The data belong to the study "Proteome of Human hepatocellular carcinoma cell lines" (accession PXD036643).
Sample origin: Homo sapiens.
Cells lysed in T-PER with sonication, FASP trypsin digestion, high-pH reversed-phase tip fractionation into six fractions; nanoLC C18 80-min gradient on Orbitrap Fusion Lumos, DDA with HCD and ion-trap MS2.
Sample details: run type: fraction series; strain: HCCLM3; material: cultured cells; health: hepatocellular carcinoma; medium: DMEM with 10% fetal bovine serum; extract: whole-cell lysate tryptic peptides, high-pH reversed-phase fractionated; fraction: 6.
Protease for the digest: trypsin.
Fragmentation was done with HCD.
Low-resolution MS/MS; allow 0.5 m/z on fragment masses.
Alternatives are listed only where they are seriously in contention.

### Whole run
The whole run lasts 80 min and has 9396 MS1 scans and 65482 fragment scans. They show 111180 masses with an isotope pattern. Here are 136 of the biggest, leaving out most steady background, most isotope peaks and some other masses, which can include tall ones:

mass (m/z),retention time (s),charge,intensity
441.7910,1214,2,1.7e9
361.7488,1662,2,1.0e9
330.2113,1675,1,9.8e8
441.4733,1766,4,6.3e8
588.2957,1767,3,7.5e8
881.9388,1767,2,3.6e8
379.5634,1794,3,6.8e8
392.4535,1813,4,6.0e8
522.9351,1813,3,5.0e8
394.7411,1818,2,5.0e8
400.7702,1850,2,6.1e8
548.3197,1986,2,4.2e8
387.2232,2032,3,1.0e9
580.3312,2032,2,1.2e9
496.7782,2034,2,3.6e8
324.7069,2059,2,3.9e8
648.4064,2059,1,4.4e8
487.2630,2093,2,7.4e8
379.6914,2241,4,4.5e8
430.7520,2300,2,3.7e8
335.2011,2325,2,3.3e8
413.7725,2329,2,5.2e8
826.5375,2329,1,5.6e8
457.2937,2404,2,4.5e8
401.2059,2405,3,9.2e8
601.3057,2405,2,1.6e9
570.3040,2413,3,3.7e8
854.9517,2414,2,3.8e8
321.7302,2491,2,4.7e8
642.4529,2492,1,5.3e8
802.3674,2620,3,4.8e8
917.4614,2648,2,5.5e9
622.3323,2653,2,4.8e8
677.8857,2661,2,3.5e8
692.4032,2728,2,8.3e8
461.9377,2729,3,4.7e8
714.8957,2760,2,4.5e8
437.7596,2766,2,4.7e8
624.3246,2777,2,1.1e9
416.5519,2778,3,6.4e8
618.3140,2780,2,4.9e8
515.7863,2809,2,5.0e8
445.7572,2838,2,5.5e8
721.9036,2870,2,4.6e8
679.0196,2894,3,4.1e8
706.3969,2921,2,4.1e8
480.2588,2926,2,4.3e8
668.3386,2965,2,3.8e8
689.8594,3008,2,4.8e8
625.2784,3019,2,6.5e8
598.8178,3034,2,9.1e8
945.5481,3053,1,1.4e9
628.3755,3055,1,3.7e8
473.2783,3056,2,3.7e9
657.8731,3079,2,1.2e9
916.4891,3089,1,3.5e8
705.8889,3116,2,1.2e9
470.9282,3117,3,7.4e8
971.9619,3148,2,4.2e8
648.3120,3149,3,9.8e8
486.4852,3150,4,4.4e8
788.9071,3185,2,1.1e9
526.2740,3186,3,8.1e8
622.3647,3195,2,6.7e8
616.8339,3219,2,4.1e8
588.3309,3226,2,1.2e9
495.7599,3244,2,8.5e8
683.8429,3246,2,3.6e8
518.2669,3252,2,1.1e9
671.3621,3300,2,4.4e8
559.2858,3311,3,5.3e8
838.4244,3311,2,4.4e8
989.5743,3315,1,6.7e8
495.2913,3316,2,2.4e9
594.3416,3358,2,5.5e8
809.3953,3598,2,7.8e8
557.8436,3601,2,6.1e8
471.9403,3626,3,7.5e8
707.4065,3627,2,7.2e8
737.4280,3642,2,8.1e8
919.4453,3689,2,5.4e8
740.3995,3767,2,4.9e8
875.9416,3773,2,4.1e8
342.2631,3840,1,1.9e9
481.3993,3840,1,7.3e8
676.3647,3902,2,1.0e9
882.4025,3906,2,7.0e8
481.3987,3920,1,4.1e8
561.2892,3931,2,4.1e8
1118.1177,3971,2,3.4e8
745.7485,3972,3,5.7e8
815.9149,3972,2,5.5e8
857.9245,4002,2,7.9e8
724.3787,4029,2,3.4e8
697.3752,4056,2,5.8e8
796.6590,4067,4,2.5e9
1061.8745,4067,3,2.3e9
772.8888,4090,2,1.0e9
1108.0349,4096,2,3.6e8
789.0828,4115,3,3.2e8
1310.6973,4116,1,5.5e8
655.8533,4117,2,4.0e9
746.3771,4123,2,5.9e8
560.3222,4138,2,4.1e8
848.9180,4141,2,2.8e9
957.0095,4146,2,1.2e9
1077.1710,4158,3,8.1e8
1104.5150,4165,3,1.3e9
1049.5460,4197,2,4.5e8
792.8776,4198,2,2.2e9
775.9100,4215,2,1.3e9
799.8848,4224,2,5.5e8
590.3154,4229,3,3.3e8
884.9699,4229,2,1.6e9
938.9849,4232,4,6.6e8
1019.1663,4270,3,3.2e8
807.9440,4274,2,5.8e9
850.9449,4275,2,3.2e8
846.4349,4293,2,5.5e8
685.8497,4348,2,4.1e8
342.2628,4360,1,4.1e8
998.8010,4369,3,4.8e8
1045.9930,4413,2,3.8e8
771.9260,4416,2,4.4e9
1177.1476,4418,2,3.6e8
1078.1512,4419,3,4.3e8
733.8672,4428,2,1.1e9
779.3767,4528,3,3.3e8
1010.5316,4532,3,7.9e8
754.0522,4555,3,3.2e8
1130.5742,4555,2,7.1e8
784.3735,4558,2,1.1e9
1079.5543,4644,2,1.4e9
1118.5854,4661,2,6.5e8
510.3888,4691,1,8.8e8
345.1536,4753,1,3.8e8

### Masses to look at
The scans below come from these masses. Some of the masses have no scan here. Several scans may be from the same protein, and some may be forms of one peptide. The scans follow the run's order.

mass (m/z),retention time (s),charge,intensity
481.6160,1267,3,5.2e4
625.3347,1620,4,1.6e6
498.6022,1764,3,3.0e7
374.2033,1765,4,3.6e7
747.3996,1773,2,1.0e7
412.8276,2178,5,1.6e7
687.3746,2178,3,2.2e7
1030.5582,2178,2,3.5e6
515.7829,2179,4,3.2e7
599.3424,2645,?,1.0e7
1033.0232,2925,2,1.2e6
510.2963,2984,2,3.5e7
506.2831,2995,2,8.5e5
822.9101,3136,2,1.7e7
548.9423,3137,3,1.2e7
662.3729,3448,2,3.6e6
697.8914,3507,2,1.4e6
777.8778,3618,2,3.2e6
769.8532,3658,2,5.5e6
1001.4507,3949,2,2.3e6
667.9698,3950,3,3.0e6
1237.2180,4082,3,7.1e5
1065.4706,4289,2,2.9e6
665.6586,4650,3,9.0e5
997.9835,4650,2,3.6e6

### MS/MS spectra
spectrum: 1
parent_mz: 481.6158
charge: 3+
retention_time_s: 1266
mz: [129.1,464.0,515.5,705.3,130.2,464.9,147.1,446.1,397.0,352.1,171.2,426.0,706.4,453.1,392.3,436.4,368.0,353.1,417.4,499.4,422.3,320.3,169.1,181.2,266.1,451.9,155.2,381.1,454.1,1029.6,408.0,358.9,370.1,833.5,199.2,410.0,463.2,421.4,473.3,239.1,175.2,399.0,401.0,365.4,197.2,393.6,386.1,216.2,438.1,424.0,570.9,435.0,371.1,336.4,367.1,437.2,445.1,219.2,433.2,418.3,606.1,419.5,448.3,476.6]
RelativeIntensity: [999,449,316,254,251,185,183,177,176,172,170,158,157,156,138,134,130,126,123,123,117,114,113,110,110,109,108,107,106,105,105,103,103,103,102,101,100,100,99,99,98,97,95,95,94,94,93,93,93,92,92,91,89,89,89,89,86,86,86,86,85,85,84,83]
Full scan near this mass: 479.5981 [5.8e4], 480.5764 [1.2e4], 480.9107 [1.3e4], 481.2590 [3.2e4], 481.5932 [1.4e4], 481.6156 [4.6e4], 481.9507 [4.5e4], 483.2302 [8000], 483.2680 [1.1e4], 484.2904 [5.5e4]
Likeliest peptide: SKPTPVKPNYALK 0.99
Protein: WD repeat-containing protein 5 (WDR5, P61964)
Fragment assignments: 147.1 [y1] | 705.3 [y6] | 833.5 [y7] | 417.4 [y7^2] | 1029.6 [y9] | 515.5 [y9^2] | 216.2 [b2] | 370.1 [b7^2] | 129.1 [y1-H2O]

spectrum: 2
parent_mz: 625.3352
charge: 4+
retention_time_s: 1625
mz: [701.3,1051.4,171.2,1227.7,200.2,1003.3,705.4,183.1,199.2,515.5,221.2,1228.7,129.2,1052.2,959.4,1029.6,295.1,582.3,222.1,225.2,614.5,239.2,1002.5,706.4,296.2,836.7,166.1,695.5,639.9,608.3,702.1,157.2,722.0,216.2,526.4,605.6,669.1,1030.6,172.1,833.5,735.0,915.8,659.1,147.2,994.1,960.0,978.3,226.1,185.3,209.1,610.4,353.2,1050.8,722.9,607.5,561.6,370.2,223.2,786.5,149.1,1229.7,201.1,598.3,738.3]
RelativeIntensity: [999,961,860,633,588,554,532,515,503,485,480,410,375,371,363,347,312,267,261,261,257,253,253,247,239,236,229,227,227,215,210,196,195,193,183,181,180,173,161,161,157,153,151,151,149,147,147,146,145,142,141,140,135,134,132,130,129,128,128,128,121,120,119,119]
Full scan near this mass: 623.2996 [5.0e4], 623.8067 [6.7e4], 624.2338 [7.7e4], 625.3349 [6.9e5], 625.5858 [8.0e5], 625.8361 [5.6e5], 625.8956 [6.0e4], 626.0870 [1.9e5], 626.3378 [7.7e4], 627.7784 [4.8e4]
Relative to scan 1, this peptide measures about 1055.49 Da heavier. Recurring here: scan 1's y1, y6, y7, y9 and y9^2.
Likeliest peptide: AQPTPSSSATQSKPTPVKPNYALK 0.99
Protein: WD repeat-containing protein 5 (WDR5, P61964)
Fragment assignments: 147.2 [y1] | 608.3 [y5] | 705.4 [y6] | 353.2 [y6^2] | 833.5 [y7] | 1029.6 [y9] | 515.5 [y9^2] | 1227.7 [y11] | 614.5 [y11^2] | 722.0 [y13^2] | 836.7 [y15^2] | 915.8 [y17^2] | 959.4 [y18^2] | 639.9 [y18^3] | 1002.5 [y19^2] | 1051.4 [y20^2] | 701.3 [y20^3] | 200.2 [b2] | 582.3 [b6] | 1003.3 [b20^2] | 129.2 [y1-H2O] | 183.1 [b2-NH3] | 738.3 [b8-H2O] | 669.1 [b20^3 or y19^3] | 706.4 [y6+i] | 1030.6 [y9+i] | 1228.7 [y11+i]

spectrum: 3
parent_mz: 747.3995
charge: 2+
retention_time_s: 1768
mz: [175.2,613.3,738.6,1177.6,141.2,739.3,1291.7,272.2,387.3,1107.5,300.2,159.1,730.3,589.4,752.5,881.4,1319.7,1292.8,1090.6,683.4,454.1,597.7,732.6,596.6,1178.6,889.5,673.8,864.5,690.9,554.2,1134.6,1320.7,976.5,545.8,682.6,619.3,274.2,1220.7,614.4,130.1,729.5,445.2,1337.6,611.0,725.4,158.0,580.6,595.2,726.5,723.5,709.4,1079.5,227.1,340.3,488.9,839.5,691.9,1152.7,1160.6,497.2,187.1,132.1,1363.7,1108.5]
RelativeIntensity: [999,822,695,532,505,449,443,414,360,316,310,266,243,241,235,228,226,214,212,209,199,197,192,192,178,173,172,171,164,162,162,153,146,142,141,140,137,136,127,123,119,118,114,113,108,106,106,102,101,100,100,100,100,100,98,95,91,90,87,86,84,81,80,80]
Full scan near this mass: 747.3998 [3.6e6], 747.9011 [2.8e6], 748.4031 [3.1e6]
Likeliest peptide: LWSNSHRPELVR 0.99
Protein: Aldo-keto reductase family 1 member C2 (AKR1C2, P52895)
Fragment assignments: 175.2 [y1] | 274.2 [y2] | 387.3 [y3] | 613.3 [y5] | 497.2 [y8^2] | 690.9 [y11^2] | 300.2 [b2] | 725.4 [b6] | 881.4 [b7] | 1220.7 [b10] | 611.0 [b10^2] | 1319.7 [b11] | 752.5 [y6-NH3] | 889.5 [y7-NH3] | 976.5 [y8-NH3] | 1177.6 [y10-NH3] | 1363.7 [y11-NH3] | 272.2 [a2] | 554.2 [y9^2 or b9^2] | 1090.6 [y9-NH3 or b9-NH3] | 1107.5 [b9 or y9] | 738.6 [p-H2O^2] | 739.3 [p-NH3^2] | 159.1 [Imm-W] | 614.4 [y5+i] | 1178.6 [y10-NH3+i] | 1320.7 [b11+i]

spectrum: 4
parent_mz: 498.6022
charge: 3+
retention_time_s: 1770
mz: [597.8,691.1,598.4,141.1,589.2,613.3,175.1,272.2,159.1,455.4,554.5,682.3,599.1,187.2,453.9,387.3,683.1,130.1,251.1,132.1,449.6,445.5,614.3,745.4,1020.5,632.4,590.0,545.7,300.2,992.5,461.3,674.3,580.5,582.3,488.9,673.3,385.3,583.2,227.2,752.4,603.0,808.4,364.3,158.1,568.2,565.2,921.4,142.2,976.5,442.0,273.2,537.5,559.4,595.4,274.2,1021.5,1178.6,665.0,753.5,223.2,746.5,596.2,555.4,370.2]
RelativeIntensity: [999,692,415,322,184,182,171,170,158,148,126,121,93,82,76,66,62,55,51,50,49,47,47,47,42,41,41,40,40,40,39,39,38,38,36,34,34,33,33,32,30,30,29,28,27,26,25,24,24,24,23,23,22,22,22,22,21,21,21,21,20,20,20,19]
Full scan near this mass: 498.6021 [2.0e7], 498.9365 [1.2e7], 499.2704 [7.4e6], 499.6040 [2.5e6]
Same neutral mass as scan 3, in a different charge state and at about the same time. Shared peaks include scan 3's b2, y1, y5 and y11^2.
Likeliest peptide: LWSNSHRPELVR 0.99
Protein: Aldo-keto reductase family 1 member C2 (AKR1C2, P52895)
Fragment assignments: 175.1 [y1] | 613.3 [y5] | 385.3 [y6^2] | 453.9 [y7^2] | 597.8 [y10^2] | 691.1 [y11^2] | 300.2 [b2] | 158.1 [y1-NH3] | 595.4 [y5-H2O] | 272.2 [a2] | 554.5 [y9^2 or b9^2] | 589.2 [y10-H2O^2 or y10-NH3^2] | 682.3 [y11-H2O^2 or y11-NH3^2] | 159.1 [Imm-W] | 614.3 [y5+i]

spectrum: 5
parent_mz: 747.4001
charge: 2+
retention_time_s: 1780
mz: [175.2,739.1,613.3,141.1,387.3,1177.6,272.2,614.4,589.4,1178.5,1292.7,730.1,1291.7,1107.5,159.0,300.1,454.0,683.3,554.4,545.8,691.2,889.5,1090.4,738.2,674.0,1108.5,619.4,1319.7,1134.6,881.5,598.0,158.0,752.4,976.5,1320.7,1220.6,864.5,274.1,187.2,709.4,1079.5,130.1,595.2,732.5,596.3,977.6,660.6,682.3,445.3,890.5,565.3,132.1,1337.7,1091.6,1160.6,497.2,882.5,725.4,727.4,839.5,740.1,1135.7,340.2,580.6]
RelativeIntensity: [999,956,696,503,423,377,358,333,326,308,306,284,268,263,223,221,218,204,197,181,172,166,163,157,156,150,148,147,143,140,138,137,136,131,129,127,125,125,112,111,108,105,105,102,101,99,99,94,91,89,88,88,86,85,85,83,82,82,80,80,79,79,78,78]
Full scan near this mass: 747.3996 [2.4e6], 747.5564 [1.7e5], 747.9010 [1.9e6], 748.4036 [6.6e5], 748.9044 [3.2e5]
Same neutral mass as scan 4, in a different charge state and at about the same time. Recurring here: scan 4's b2, y1, y5, y7^2 and y10^2.
Likeliest peptide: LWSNSHRPELVR 0.99
Protein: Aldo-keto reductase family 1 member C2 (AKR1C2, P52895)
Fragment assignments: 175.2 [y1] | 274.1 [y2] | 387.3 [y3] | 613.3 [y5] | 454.0 [y7^2] | 598.0 [y10^2] | 300.1 [b2] | 725.4 [b6] | 881.5 [b7] | 1220.6 [b10] | 1319.7 [b11] | 660.6 [b11^2] | 158.0 [y1-NH3] | 889.5 [y7-NH3] | 976.5 [y8-NH3] | 1177.6 [y10-NH3] | 864.5 [b7-NH3] | 272.2 [a2] | 1079.5 [a9] | 1291.7 [a11] | 554.4 [y9^2 or b9^2] | 1107.5 [b9 or y9] | 738.2 [p-H2O^2] | 159.0 [Imm-W] | 614.4 [y5+i] | 882.5 [b7+i] | 890.5 [y7-NH3+i] | 977.6 [y8-NH3+i] | 1178.5 [y10-NH3+i] | 1320.7 [b11+i]

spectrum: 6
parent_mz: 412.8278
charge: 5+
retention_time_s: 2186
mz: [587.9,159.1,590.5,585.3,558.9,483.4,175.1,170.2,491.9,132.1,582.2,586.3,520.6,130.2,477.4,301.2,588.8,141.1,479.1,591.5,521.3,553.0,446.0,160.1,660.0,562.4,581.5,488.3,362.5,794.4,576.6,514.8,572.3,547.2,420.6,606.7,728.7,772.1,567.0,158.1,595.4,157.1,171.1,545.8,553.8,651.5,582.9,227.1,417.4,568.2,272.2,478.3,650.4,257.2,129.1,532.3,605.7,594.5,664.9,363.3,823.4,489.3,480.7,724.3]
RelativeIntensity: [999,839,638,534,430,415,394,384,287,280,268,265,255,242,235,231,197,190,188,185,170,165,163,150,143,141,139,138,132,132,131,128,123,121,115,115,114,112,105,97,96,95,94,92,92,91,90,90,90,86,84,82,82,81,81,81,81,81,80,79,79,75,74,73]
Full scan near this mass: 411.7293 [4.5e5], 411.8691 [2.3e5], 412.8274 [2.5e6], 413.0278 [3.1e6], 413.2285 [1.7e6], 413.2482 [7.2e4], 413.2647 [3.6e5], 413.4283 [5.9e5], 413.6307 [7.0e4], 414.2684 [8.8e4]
Likeliest peptide: LWSNSHRPELVRPALER 0.99
Protein: Aldo-keto reductase family 1 member C2 (AKR1C2, P52895)
Fragment assignments: 175.1 [y1] | 417.4 [y3] | 488.3 [y4] | 585.3 [y5] | 477.4 [y8^2] | 590.5 [y10^2] | 558.9 [y14^3] | 587.9 [y15^3] | 724.3 [y6-NH3] | 823.4 [y7-NH3] | 480.7 [b8-H2O^2] | 272.2 [a2] | 159.1 [Imm-W] | 586.3 [y5+i]

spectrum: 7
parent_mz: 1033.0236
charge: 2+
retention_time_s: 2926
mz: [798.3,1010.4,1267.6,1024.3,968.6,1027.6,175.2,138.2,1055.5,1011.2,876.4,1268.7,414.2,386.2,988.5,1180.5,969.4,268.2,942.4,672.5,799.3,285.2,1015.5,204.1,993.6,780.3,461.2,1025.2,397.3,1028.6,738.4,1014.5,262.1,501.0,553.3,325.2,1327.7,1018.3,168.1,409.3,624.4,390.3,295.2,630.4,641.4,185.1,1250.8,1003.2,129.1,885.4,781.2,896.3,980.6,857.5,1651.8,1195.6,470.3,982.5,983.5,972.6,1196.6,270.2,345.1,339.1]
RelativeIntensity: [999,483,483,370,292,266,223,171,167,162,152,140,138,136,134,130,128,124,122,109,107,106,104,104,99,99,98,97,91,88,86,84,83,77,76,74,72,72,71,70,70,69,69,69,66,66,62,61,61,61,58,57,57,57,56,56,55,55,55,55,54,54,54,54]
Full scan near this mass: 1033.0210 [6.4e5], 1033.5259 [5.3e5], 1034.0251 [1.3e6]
Likeliest peptide: KREPLNFGIPDGSTGFSSR 0.99
Protein: Receptor-binding cancer antigen expressed on SiSo cells (EBAG9, O00559)
Fragment assignments: 175.2 [y1] | 262.1 [y2] | 553.3 [y5] | 798.3 [y8] | 1010.4 [y10] | 1180.5 [y12] | 1327.7 [y13] | 1651.8 [y16] | 285.2 [b2] | 414.2 [b3] | 624.4 [b5] | 738.4 [b6] | 885.4 [b7] | 942.4 [b8] | 1055.5 [b9] | 1267.6 [b11] | 780.3 [y8-H2O] | 896.3 [y9-NH3] | 268.2 [b2-NH3] | 397.3 [b3-NH3] | 386.2 [a3] | 857.5 [a7] | 1027.6 [a9] | 1024.3 [p-H2O^2] | 799.3 [y8+i] | 1011.2 [y10+i] | 1268.7 [b11+i]

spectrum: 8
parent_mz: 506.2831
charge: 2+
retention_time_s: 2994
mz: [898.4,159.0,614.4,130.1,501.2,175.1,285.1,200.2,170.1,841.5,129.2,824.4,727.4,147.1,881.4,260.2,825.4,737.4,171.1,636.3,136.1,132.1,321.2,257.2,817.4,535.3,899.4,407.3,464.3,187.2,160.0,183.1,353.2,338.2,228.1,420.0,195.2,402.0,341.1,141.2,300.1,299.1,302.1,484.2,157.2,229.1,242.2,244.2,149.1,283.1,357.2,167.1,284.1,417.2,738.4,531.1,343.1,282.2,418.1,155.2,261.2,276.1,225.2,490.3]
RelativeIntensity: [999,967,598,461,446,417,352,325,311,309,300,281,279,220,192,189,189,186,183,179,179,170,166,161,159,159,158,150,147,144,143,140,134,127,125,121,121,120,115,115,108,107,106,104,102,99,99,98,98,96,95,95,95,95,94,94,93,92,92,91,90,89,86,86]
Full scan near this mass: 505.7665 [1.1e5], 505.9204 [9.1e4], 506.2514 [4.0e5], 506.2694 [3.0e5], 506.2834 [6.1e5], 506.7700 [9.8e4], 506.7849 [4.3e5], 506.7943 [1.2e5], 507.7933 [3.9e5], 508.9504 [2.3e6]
Likeliest peptide: IGNLLYYR 0.99
Protein: Ras GTPase-activating-like protein IQGAP1 (IQGAP1, P46940)
Fragment assignments: 175.1 [y1] | 338.2 [y2] | 501.2 [y3] | 614.4 [y4] | 727.4 [y5] | 841.5 [y6] | 898.4 [y7] | 171.1 [b2] | 285.1 [b3] | 321.2 [y2-NH3] | 484.2 [y3-NH3] | 824.4 [y6-NH3] | 257.2 [a3] | 136.1 [Imm-Y] | 825.4 [y6-NH3+i] | 899.4 [y7+i]

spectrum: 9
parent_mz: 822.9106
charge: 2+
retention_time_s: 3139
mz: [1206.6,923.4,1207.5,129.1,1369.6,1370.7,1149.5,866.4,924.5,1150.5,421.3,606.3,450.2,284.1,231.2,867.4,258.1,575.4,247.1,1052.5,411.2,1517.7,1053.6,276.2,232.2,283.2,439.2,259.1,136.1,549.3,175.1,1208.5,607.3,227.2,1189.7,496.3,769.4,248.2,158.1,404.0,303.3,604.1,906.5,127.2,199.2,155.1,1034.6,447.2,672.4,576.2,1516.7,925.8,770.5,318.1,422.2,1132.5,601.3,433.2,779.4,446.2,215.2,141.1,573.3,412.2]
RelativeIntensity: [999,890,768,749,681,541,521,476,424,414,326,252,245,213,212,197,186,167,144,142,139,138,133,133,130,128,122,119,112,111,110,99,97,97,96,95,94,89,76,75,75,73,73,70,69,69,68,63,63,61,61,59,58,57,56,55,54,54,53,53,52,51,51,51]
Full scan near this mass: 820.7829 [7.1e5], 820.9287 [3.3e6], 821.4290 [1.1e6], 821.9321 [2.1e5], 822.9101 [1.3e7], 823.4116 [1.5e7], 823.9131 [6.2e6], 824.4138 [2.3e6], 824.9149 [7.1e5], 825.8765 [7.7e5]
Likeliest peptide: KFYGPEGPYGVFAGR 0.99
Protein: Membrane-associated progesterone receptor component 1 (PGRMC1, O00264)
Fragment assignments: 175.1 [y1] | 303.3 [y3] | 450.2 [y4] | 549.3 [y5] | 606.3 [y6] | 769.4 [y7] | 866.4 [y8] | 923.4 [y9] | 1052.5 [y10] | 1149.5 [y11] | 1206.6 [y12] | 1369.6 [y13] | 1516.7 [y14] | 276.2 [b2] | 439.2 [b3] | 496.3 [b4] | 779.4 [b7] | 158.1 [y1-NH3] | 215.2 [y2-NH3] | 433.2 [y4-NH3] | 906.5 [y9-NH3] | 1034.6 [y10-H2O] | 1132.5 [y11-NH3] | 258.1 [b2-H2O] | 421.3 [b3-H2O] | 411.2 [a3] | 575.4 [b5-H2O or y11^2] | 136.1 [Imm-Y] | 607.3 [y6+i] | 770.5 [y7+i] | 867.4 [y8+i] | 924.5 [y9+i] | 1150.5 [y11+i] | 1207.5 [y12+i] | 1370.7 [y13+i]

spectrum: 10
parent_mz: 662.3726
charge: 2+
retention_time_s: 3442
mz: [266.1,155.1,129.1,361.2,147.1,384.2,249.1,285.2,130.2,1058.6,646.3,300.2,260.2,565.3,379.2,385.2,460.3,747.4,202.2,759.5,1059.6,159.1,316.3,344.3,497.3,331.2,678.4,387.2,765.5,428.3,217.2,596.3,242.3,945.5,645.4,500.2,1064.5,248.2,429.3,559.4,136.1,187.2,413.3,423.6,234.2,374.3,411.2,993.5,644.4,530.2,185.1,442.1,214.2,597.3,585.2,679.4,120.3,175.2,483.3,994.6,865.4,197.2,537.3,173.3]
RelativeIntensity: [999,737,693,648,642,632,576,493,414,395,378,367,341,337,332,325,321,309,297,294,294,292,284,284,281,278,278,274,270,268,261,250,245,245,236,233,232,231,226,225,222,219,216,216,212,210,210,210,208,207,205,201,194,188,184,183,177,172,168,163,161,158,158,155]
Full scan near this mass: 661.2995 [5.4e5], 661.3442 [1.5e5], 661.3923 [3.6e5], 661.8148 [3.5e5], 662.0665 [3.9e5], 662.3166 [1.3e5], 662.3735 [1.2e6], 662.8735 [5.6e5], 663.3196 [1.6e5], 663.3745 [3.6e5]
Likeliest peptide: HQLWLSVEALK 0.99
Protein: MICOS complex subunit MIC60 (IMMT, Q16891)
Fragment assignments: 147.1 [y1] | 260.2 [y2] | 331.2 [y3] | 460.3 [y4] | 559.4 [y5] | 646.3 [y6] | 759.5 [y7] | 945.5 [y8] | 1058.6 [y9] | 266.1 [b2] | 379.2 [b3] | 565.3 [b4] | 678.4 [b5] | 765.5 [b6] | 993.5 [b8] | 1064.5 [b9] | 129.1 [y1-H2O] | 242.3 [y2-H2O] | 248.2 [b2-H2O] | 249.1 [b2-NH3] | 361.2 [b3-H2O] | 747.4 [b6-H2O] | 537.3 [a4] | 159.1 [Imm-W] | 994.6 [b8+i] | 1059.6 [y9+i]

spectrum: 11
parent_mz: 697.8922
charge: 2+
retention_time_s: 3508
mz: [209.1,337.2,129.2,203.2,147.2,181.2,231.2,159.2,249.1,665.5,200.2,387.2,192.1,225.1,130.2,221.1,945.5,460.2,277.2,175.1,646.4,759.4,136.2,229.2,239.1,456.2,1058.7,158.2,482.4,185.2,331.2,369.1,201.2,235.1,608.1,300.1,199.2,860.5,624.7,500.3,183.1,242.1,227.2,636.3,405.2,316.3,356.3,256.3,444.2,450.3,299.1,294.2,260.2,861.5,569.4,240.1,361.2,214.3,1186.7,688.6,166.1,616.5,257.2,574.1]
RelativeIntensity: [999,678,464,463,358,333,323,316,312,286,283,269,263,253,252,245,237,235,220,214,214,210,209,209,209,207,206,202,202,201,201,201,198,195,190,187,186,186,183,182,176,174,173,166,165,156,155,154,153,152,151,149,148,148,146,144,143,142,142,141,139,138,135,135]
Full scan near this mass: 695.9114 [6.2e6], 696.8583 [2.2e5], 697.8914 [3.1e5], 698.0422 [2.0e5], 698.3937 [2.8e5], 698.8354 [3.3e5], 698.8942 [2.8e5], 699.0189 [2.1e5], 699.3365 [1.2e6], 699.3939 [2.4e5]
Relative to scan 10, this peptide measures about 71.04 Da heavier. The peaks in common include scan 10's y1, y2, y3, y4, y6, y7, y8 and y9. Moved by the same mass: that scan's b2 to 337.2 (b3 here), b3 to 450.3 (b4 here), b4 to 636.3 (b5 here).
Likeliest peptide: AHQLWLSVEALK 0.99
Protein: MICOS complex subunit MIC60 (IMMT, Q16891)
Fragment assignments: 147.2 [y1] | 260.2 [y2] | 331.2 [y3] | 460.2 [y4] | 646.4 [y6] | 759.4 [y7] | 945.5 [y8] | 1058.7 [y9] | 1186.7 [y10] | 209.1 [b2] | 337.2 [b3] | 450.3 [b4] | 636.3 [b5] | 129.2 [y1-H2O] | 242.1 [y2-H2O] | 181.2 [a2] | 159.2 [Imm-W]

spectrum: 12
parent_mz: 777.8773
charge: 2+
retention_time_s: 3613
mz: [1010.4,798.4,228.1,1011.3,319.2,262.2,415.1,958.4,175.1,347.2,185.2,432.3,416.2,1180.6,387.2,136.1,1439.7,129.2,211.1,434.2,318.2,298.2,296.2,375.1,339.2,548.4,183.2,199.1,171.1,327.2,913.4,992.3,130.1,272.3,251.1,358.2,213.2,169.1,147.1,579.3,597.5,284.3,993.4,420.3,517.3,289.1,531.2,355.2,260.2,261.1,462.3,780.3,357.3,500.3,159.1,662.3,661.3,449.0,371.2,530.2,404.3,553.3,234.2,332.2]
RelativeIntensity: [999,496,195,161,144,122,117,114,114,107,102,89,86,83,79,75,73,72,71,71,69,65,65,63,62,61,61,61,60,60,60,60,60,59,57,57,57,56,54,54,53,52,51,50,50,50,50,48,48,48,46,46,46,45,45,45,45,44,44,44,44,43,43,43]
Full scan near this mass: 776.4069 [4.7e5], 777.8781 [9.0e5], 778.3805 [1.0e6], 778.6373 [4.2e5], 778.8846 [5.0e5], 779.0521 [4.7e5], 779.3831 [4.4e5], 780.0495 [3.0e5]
Compared with scan 7, the neutral mass is about 510.29 Da lighter. Recurring here: scan 7's y1, y2, y5, y8, y10 and y12. Moved by the same mass: scan 7's b6 to 228.1 (b2 here), b7 to 375.1 (b3 here), b8 to 432.3 (b4 here).
Likeliest peptide: LNFGIPDGSTGFSSR 0.99
Protein: Receptor-binding cancer antigen expressed on SiSo cells (EBAG9, O00559)
Fragment assignments: 175.1 [y1] | 262.2 [y2] | 553.3 [y5] | 371.2 [y7^2] | 798.4 [y8] | 913.4 [y9] | 1010.4 [y10] | 1180.6 [y12] | 228.1 [b2] | 375.1 [b3] | 432.3 [b4] | 332.2 [y3-NH3] | 780.3 [y8-H2O] | 992.3 [y10-H2O] | 211.1 [b2-NH3] | 357.3 [b3-H2O] | 358.2 [b3-NH3] | 415.1 [b4-NH3] | 347.2 [a3] | 404.3 [a4] | 517.3 [a5] | 1011.3 [y10+i]

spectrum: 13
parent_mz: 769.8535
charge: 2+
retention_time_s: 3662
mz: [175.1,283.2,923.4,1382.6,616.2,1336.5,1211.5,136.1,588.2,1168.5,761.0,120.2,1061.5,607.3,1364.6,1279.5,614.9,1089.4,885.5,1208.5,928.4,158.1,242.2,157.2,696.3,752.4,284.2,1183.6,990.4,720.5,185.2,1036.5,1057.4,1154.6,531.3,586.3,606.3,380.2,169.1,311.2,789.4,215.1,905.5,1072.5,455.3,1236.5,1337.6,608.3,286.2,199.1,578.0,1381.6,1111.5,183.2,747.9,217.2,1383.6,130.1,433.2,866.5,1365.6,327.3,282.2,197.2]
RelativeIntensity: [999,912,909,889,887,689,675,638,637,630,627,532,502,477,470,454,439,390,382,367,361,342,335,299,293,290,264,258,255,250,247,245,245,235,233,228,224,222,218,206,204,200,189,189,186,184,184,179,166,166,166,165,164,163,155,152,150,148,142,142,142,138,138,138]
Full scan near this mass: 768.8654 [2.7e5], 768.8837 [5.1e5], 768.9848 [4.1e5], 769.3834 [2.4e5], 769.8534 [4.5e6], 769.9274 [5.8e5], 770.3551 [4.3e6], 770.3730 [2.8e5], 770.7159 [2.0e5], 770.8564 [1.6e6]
Relative to scan 9, this peptide measures about 106.11 Da lighter. Shared peaks include scan 9's y1, y6, y8 and y9.
Likeliest peptide: FYGPEGPYGVFAGR plus a sodium ion in place of a proton (+21.982 Da), site not determined 0.90
Protein: Membrane-associated progesterone receptor component 1 (PGRMC1, O00264)
Fragment assignments: 175.1 [y1] | 606.3 [y6] | 866.5 [y8] | 923.4 [y9] | 586.3 [y11^2] | 614.9 [y12^2] | 696.3 [y13^2] | 311.2 [b2] | 616.2 [b5] | 990.4 [b9] | 1089.4 [b10] | 1236.5 [b11] | 1364.6 [b13] | 157.2 [y1-H2O] | 158.1 [y1-NH3] | 215.1 [y2-NH3] | 286.2 [y3-NH3] | 433.2 [y4-NH3] | 531.3 [y5-H2O] | 1057.4 [y10-NH3] | 1154.6 [y11-NH3] | 1211.5 [y12-NH3] | 283.2 [a2] | 588.2 [a5 or y6-H2O] | 752.4 [y7-NH3 or b7-H2O] | 761.0 [p-H2O^2] | 136.1 [Imm-Y] | 1365.6 [b13+i]

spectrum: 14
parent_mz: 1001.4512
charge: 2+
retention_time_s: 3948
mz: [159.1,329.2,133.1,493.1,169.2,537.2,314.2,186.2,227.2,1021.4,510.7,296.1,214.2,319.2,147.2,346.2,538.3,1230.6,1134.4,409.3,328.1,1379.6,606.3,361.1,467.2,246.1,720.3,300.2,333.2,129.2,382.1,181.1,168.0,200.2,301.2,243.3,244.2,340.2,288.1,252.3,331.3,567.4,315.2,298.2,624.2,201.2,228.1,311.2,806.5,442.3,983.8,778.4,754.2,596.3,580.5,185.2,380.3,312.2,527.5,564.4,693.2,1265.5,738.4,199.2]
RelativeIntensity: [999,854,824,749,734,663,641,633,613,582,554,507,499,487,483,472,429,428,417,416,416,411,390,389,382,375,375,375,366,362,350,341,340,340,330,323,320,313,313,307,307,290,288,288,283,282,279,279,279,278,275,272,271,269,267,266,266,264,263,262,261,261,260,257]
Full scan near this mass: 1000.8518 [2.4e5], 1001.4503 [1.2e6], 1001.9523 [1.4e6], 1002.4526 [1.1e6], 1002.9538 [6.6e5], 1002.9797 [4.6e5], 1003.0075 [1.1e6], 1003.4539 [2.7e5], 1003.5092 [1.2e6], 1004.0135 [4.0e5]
Likeliest peptide: QGC(cam)PESLHELMNLC(cam)WK 0.99
Protein: Tyrosine-protein kinase Yes (YES1, P07947)
Fragment assignments: 147.2 [y1] | 333.2 [y2] | 493.1 [y3] | 606.3 [y4] | 720.3 [y5] | 1230.6 [y9] | 186.2 [b2] | 346.2 [b3] | 129.2 [y1-H2O] | 168.0 [b2-H2O] | 169.2 [b2-NH3] | 328.1 [b3-H2O] | 329.2 [b3-NH3] | 754.2 [b7-H2O] | 1265.5 [b11-NH3] | 159.1 [Imm-W]

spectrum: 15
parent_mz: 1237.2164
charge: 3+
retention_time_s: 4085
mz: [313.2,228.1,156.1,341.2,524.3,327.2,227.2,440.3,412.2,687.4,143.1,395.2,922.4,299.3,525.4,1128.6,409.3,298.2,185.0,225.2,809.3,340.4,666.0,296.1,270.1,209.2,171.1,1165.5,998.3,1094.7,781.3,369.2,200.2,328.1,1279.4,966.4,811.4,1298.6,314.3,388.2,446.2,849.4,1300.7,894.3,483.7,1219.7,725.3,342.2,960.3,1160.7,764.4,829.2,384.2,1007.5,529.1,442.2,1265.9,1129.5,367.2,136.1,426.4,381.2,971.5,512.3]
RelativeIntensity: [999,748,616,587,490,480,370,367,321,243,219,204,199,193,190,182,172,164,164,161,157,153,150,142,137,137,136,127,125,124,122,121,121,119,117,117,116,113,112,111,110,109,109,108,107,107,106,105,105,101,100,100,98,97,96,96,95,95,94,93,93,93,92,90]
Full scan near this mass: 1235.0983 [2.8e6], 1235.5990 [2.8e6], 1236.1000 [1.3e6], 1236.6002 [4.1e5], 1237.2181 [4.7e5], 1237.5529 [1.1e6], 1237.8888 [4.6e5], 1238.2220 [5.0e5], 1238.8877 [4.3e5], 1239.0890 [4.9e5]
Likeliest peptide: LGGIVLPNDGQC(cam)HLENNMYTMSHYYDYPSIAH 0.90
Protein: Integrin beta-1 (ITGB1, P05556)
Fragment assignments: 156.1 [y1] | 227.2 [y2] | 524.3 [y5] | 687.4 [y6] | 1128.6 [y9] | 171.1 [b2] | 228.1 [b3] | 341.2 [b4] | 440.3 [b5] | 764.4 [b8] | 143.1 [a2] | 200.2 [a3] | 313.2 [a4] | 136.1 [Imm-Y] | 525.4 [y5+i] | 1129.5 [y9+i]

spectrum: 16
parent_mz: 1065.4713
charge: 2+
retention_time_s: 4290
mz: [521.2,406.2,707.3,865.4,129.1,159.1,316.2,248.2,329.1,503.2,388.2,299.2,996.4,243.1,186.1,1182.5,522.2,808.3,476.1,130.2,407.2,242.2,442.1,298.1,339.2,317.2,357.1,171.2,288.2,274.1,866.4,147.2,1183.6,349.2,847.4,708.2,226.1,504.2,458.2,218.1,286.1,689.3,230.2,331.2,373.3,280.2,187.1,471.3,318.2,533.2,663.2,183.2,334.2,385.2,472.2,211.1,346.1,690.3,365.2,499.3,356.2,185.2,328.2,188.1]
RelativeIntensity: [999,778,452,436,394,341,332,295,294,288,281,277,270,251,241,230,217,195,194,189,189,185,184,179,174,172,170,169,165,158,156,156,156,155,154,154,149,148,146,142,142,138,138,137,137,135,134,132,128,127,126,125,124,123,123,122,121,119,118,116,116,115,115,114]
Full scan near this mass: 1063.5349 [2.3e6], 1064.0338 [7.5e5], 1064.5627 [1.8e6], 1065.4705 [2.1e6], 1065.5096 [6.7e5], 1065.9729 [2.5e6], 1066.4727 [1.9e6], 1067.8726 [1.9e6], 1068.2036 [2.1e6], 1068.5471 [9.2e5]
Likeliest peptide: LGQGC(cam)FGEVWMGTWN(deam)GTTK 0.98
Protein: Tyrosine-protein kinase Yes (YES1, P07947)
Fragment assignments: 147.2 [y1] | 248.2 [y2] | 349.2 [y3] | 406.2 [y4] | 521.2 [y5] | 707.3 [y6] | 808.3 [y7] | 865.4 [y8] | 996.4 [y9] | 1182.5 [y10] | 171.2 [b2] | 299.2 [b3] | 356.2 [b4] | 663.2 [b6] | 129.1 [y1-H2O] | 388.2 [y4-H2O] | 503.2 [y5-H2O] | 689.3 [y6-H2O] | 847.4 [y8-H2O] | 339.2 [b4-NH3] | 328.2 [a4] | 159.1 [Imm-W] | 407.2 [y4+i] | 522.2 [y5+i] | 708.2 [y6+i] | 866.4 [y8+i] | 1183.6 [y10+i]

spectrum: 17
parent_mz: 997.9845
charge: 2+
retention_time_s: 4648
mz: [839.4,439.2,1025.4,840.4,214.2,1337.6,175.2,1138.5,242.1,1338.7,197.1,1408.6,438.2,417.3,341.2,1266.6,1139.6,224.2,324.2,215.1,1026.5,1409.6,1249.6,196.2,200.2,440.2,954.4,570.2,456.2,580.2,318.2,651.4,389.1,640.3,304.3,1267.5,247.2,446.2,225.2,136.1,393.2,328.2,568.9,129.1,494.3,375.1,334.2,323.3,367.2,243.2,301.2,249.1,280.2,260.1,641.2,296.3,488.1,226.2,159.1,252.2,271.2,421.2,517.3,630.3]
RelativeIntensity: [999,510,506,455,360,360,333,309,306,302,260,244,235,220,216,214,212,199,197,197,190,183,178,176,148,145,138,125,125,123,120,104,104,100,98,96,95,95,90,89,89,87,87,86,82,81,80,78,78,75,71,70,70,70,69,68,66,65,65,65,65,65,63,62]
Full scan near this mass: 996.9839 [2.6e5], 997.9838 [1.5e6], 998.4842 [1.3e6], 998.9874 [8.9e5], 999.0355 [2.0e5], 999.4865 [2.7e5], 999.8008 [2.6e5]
Likeliest peptide: QLVDMAAQIADGMAYIER 0.99
Protein: Tyrosine-protein kinase Yes (YES1, P07947)
Fragment assignments: 175.2 [y1] | 304.3 [y2] | 417.3 [y3] | 580.2 [y4] | 651.4 [y5] | 839.4 [y7] | 954.4 [y8] | 1025.4 [y9] | 1138.5 [y10] | 1266.6 [y11] | 1337.6 [y12] | 1408.6 [y13] | 242.1 [b2] | 341.2 [b3] | 456.2 [b4] | 1249.6 [y11-NH3] | 224.2 [b2-H2O] | 323.3 [b3-H2O] | 324.2 [b3-NH3] | 438.2 [b4-H2O] | 439.2 [b4-NH3] | 570.2 [b5-NH3] | 640.3 [b6-H2O] | 214.2 [a2] | 630.3 [a6] | 136.1 [Imm-Y] | 440.2 [b4-NH3+i] | 840.4 [y7+i] | 1026.5 [y9+i] | 1267.5 [y11+i] | 1338.7 [y12+i] | 1409.6 [y13+i]

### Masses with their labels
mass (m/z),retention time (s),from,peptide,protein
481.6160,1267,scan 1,SKPTPVKPNYALK,WDR5
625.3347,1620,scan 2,AQPTPSSSATQSKPTPVKPNYALK,WDR5
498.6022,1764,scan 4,LWSNSHRPELVR,AKR1C2
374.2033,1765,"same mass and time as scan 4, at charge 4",LWSNSHRPELVR,AKR1C2
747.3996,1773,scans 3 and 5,LWSNSHRPELVR,AKR1C2
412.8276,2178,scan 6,LWSNSHRPELVRPALER,AKR1C2
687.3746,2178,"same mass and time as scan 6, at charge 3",LWSNSHRPELVRPALER,AKR1C2
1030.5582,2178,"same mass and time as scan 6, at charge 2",LWSNSHRPELVRPALER,AKR1C2
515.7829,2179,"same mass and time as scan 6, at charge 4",LWSNSHRPELVRPALER,AKR1C2
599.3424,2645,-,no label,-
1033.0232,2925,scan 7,KREPLNFGIPDGSTGFSSR,EBAG9
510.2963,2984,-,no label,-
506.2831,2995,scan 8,IGNLLYYR,IQGAP1
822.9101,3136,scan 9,KFYGPEGPYGVFAGR,PGRMC1
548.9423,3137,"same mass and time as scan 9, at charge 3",KFYGPEGPYGVFAGR,PGRMC1
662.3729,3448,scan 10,HQLWLSVEALK,IMMT
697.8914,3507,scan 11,AHQLWLSVEALK,IMMT
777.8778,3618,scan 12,LNFGIPDGSTGFSSR,EBAG9
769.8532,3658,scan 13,"FYGPEGPYGVFAGR, carrying a sodium ion in place of a proton (+21.982 Da) at an undetermined site",PGRMC1
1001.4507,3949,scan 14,QGC(cam)PESLHELMNLC(cam)WK,YES1
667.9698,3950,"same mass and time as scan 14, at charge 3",QGC(cam)PESLHELMNLC(cam)WK,YES1
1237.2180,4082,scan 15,LGGIVLPNDGQC(cam)HLENNMYTMSHYYDYPSIAH,ITGB1
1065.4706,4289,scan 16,LGQGC(cam)FGEVWMGTWN(deam)GTTK,YES1
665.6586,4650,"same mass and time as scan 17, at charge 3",QLVDMAAQIADGMAYIER,YES1
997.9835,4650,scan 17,QLVDMAAQIADGMAYIER,YES1

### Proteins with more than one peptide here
- Scans 1 and 2: 2 peptides of WD repeat-containing protein 5 (WDR5, P61964). These scans cover residues 15-38 of its 334 residues.
- Scans 3, 4, 5 and 6: 2 peptides of Aldo-keto reductase family 1 member C2 (AKR1C2, P52895). These scans cover residues 85-101 of its 323 residues.
- Scans 7 and 12: 2 peptides of Receptor-binding cancer antigen expressed on SiSo cells (EBAG9, O00559). These scans cover residues 112-130 of its 213 residues.
- Scans 9 and 13: 2 peptides of Membrane-associated progesterone receptor component 1 (PGRMC1, O00264). These scans cover residues 105-119 of its 195 residues.
- Scans 10 and 11: 2 peptides of MICOS complex subunit MIC60 (IMMT, Q16891). These scans cover residues 566-577 of its 758 residues.
- Scans 14, 16 and 17: 3 peptides of Tyrosine-protein kinase Yes (YES1, P07947). These scans cover residues 283-301, 372-389 and 495-510 of its 543 residues.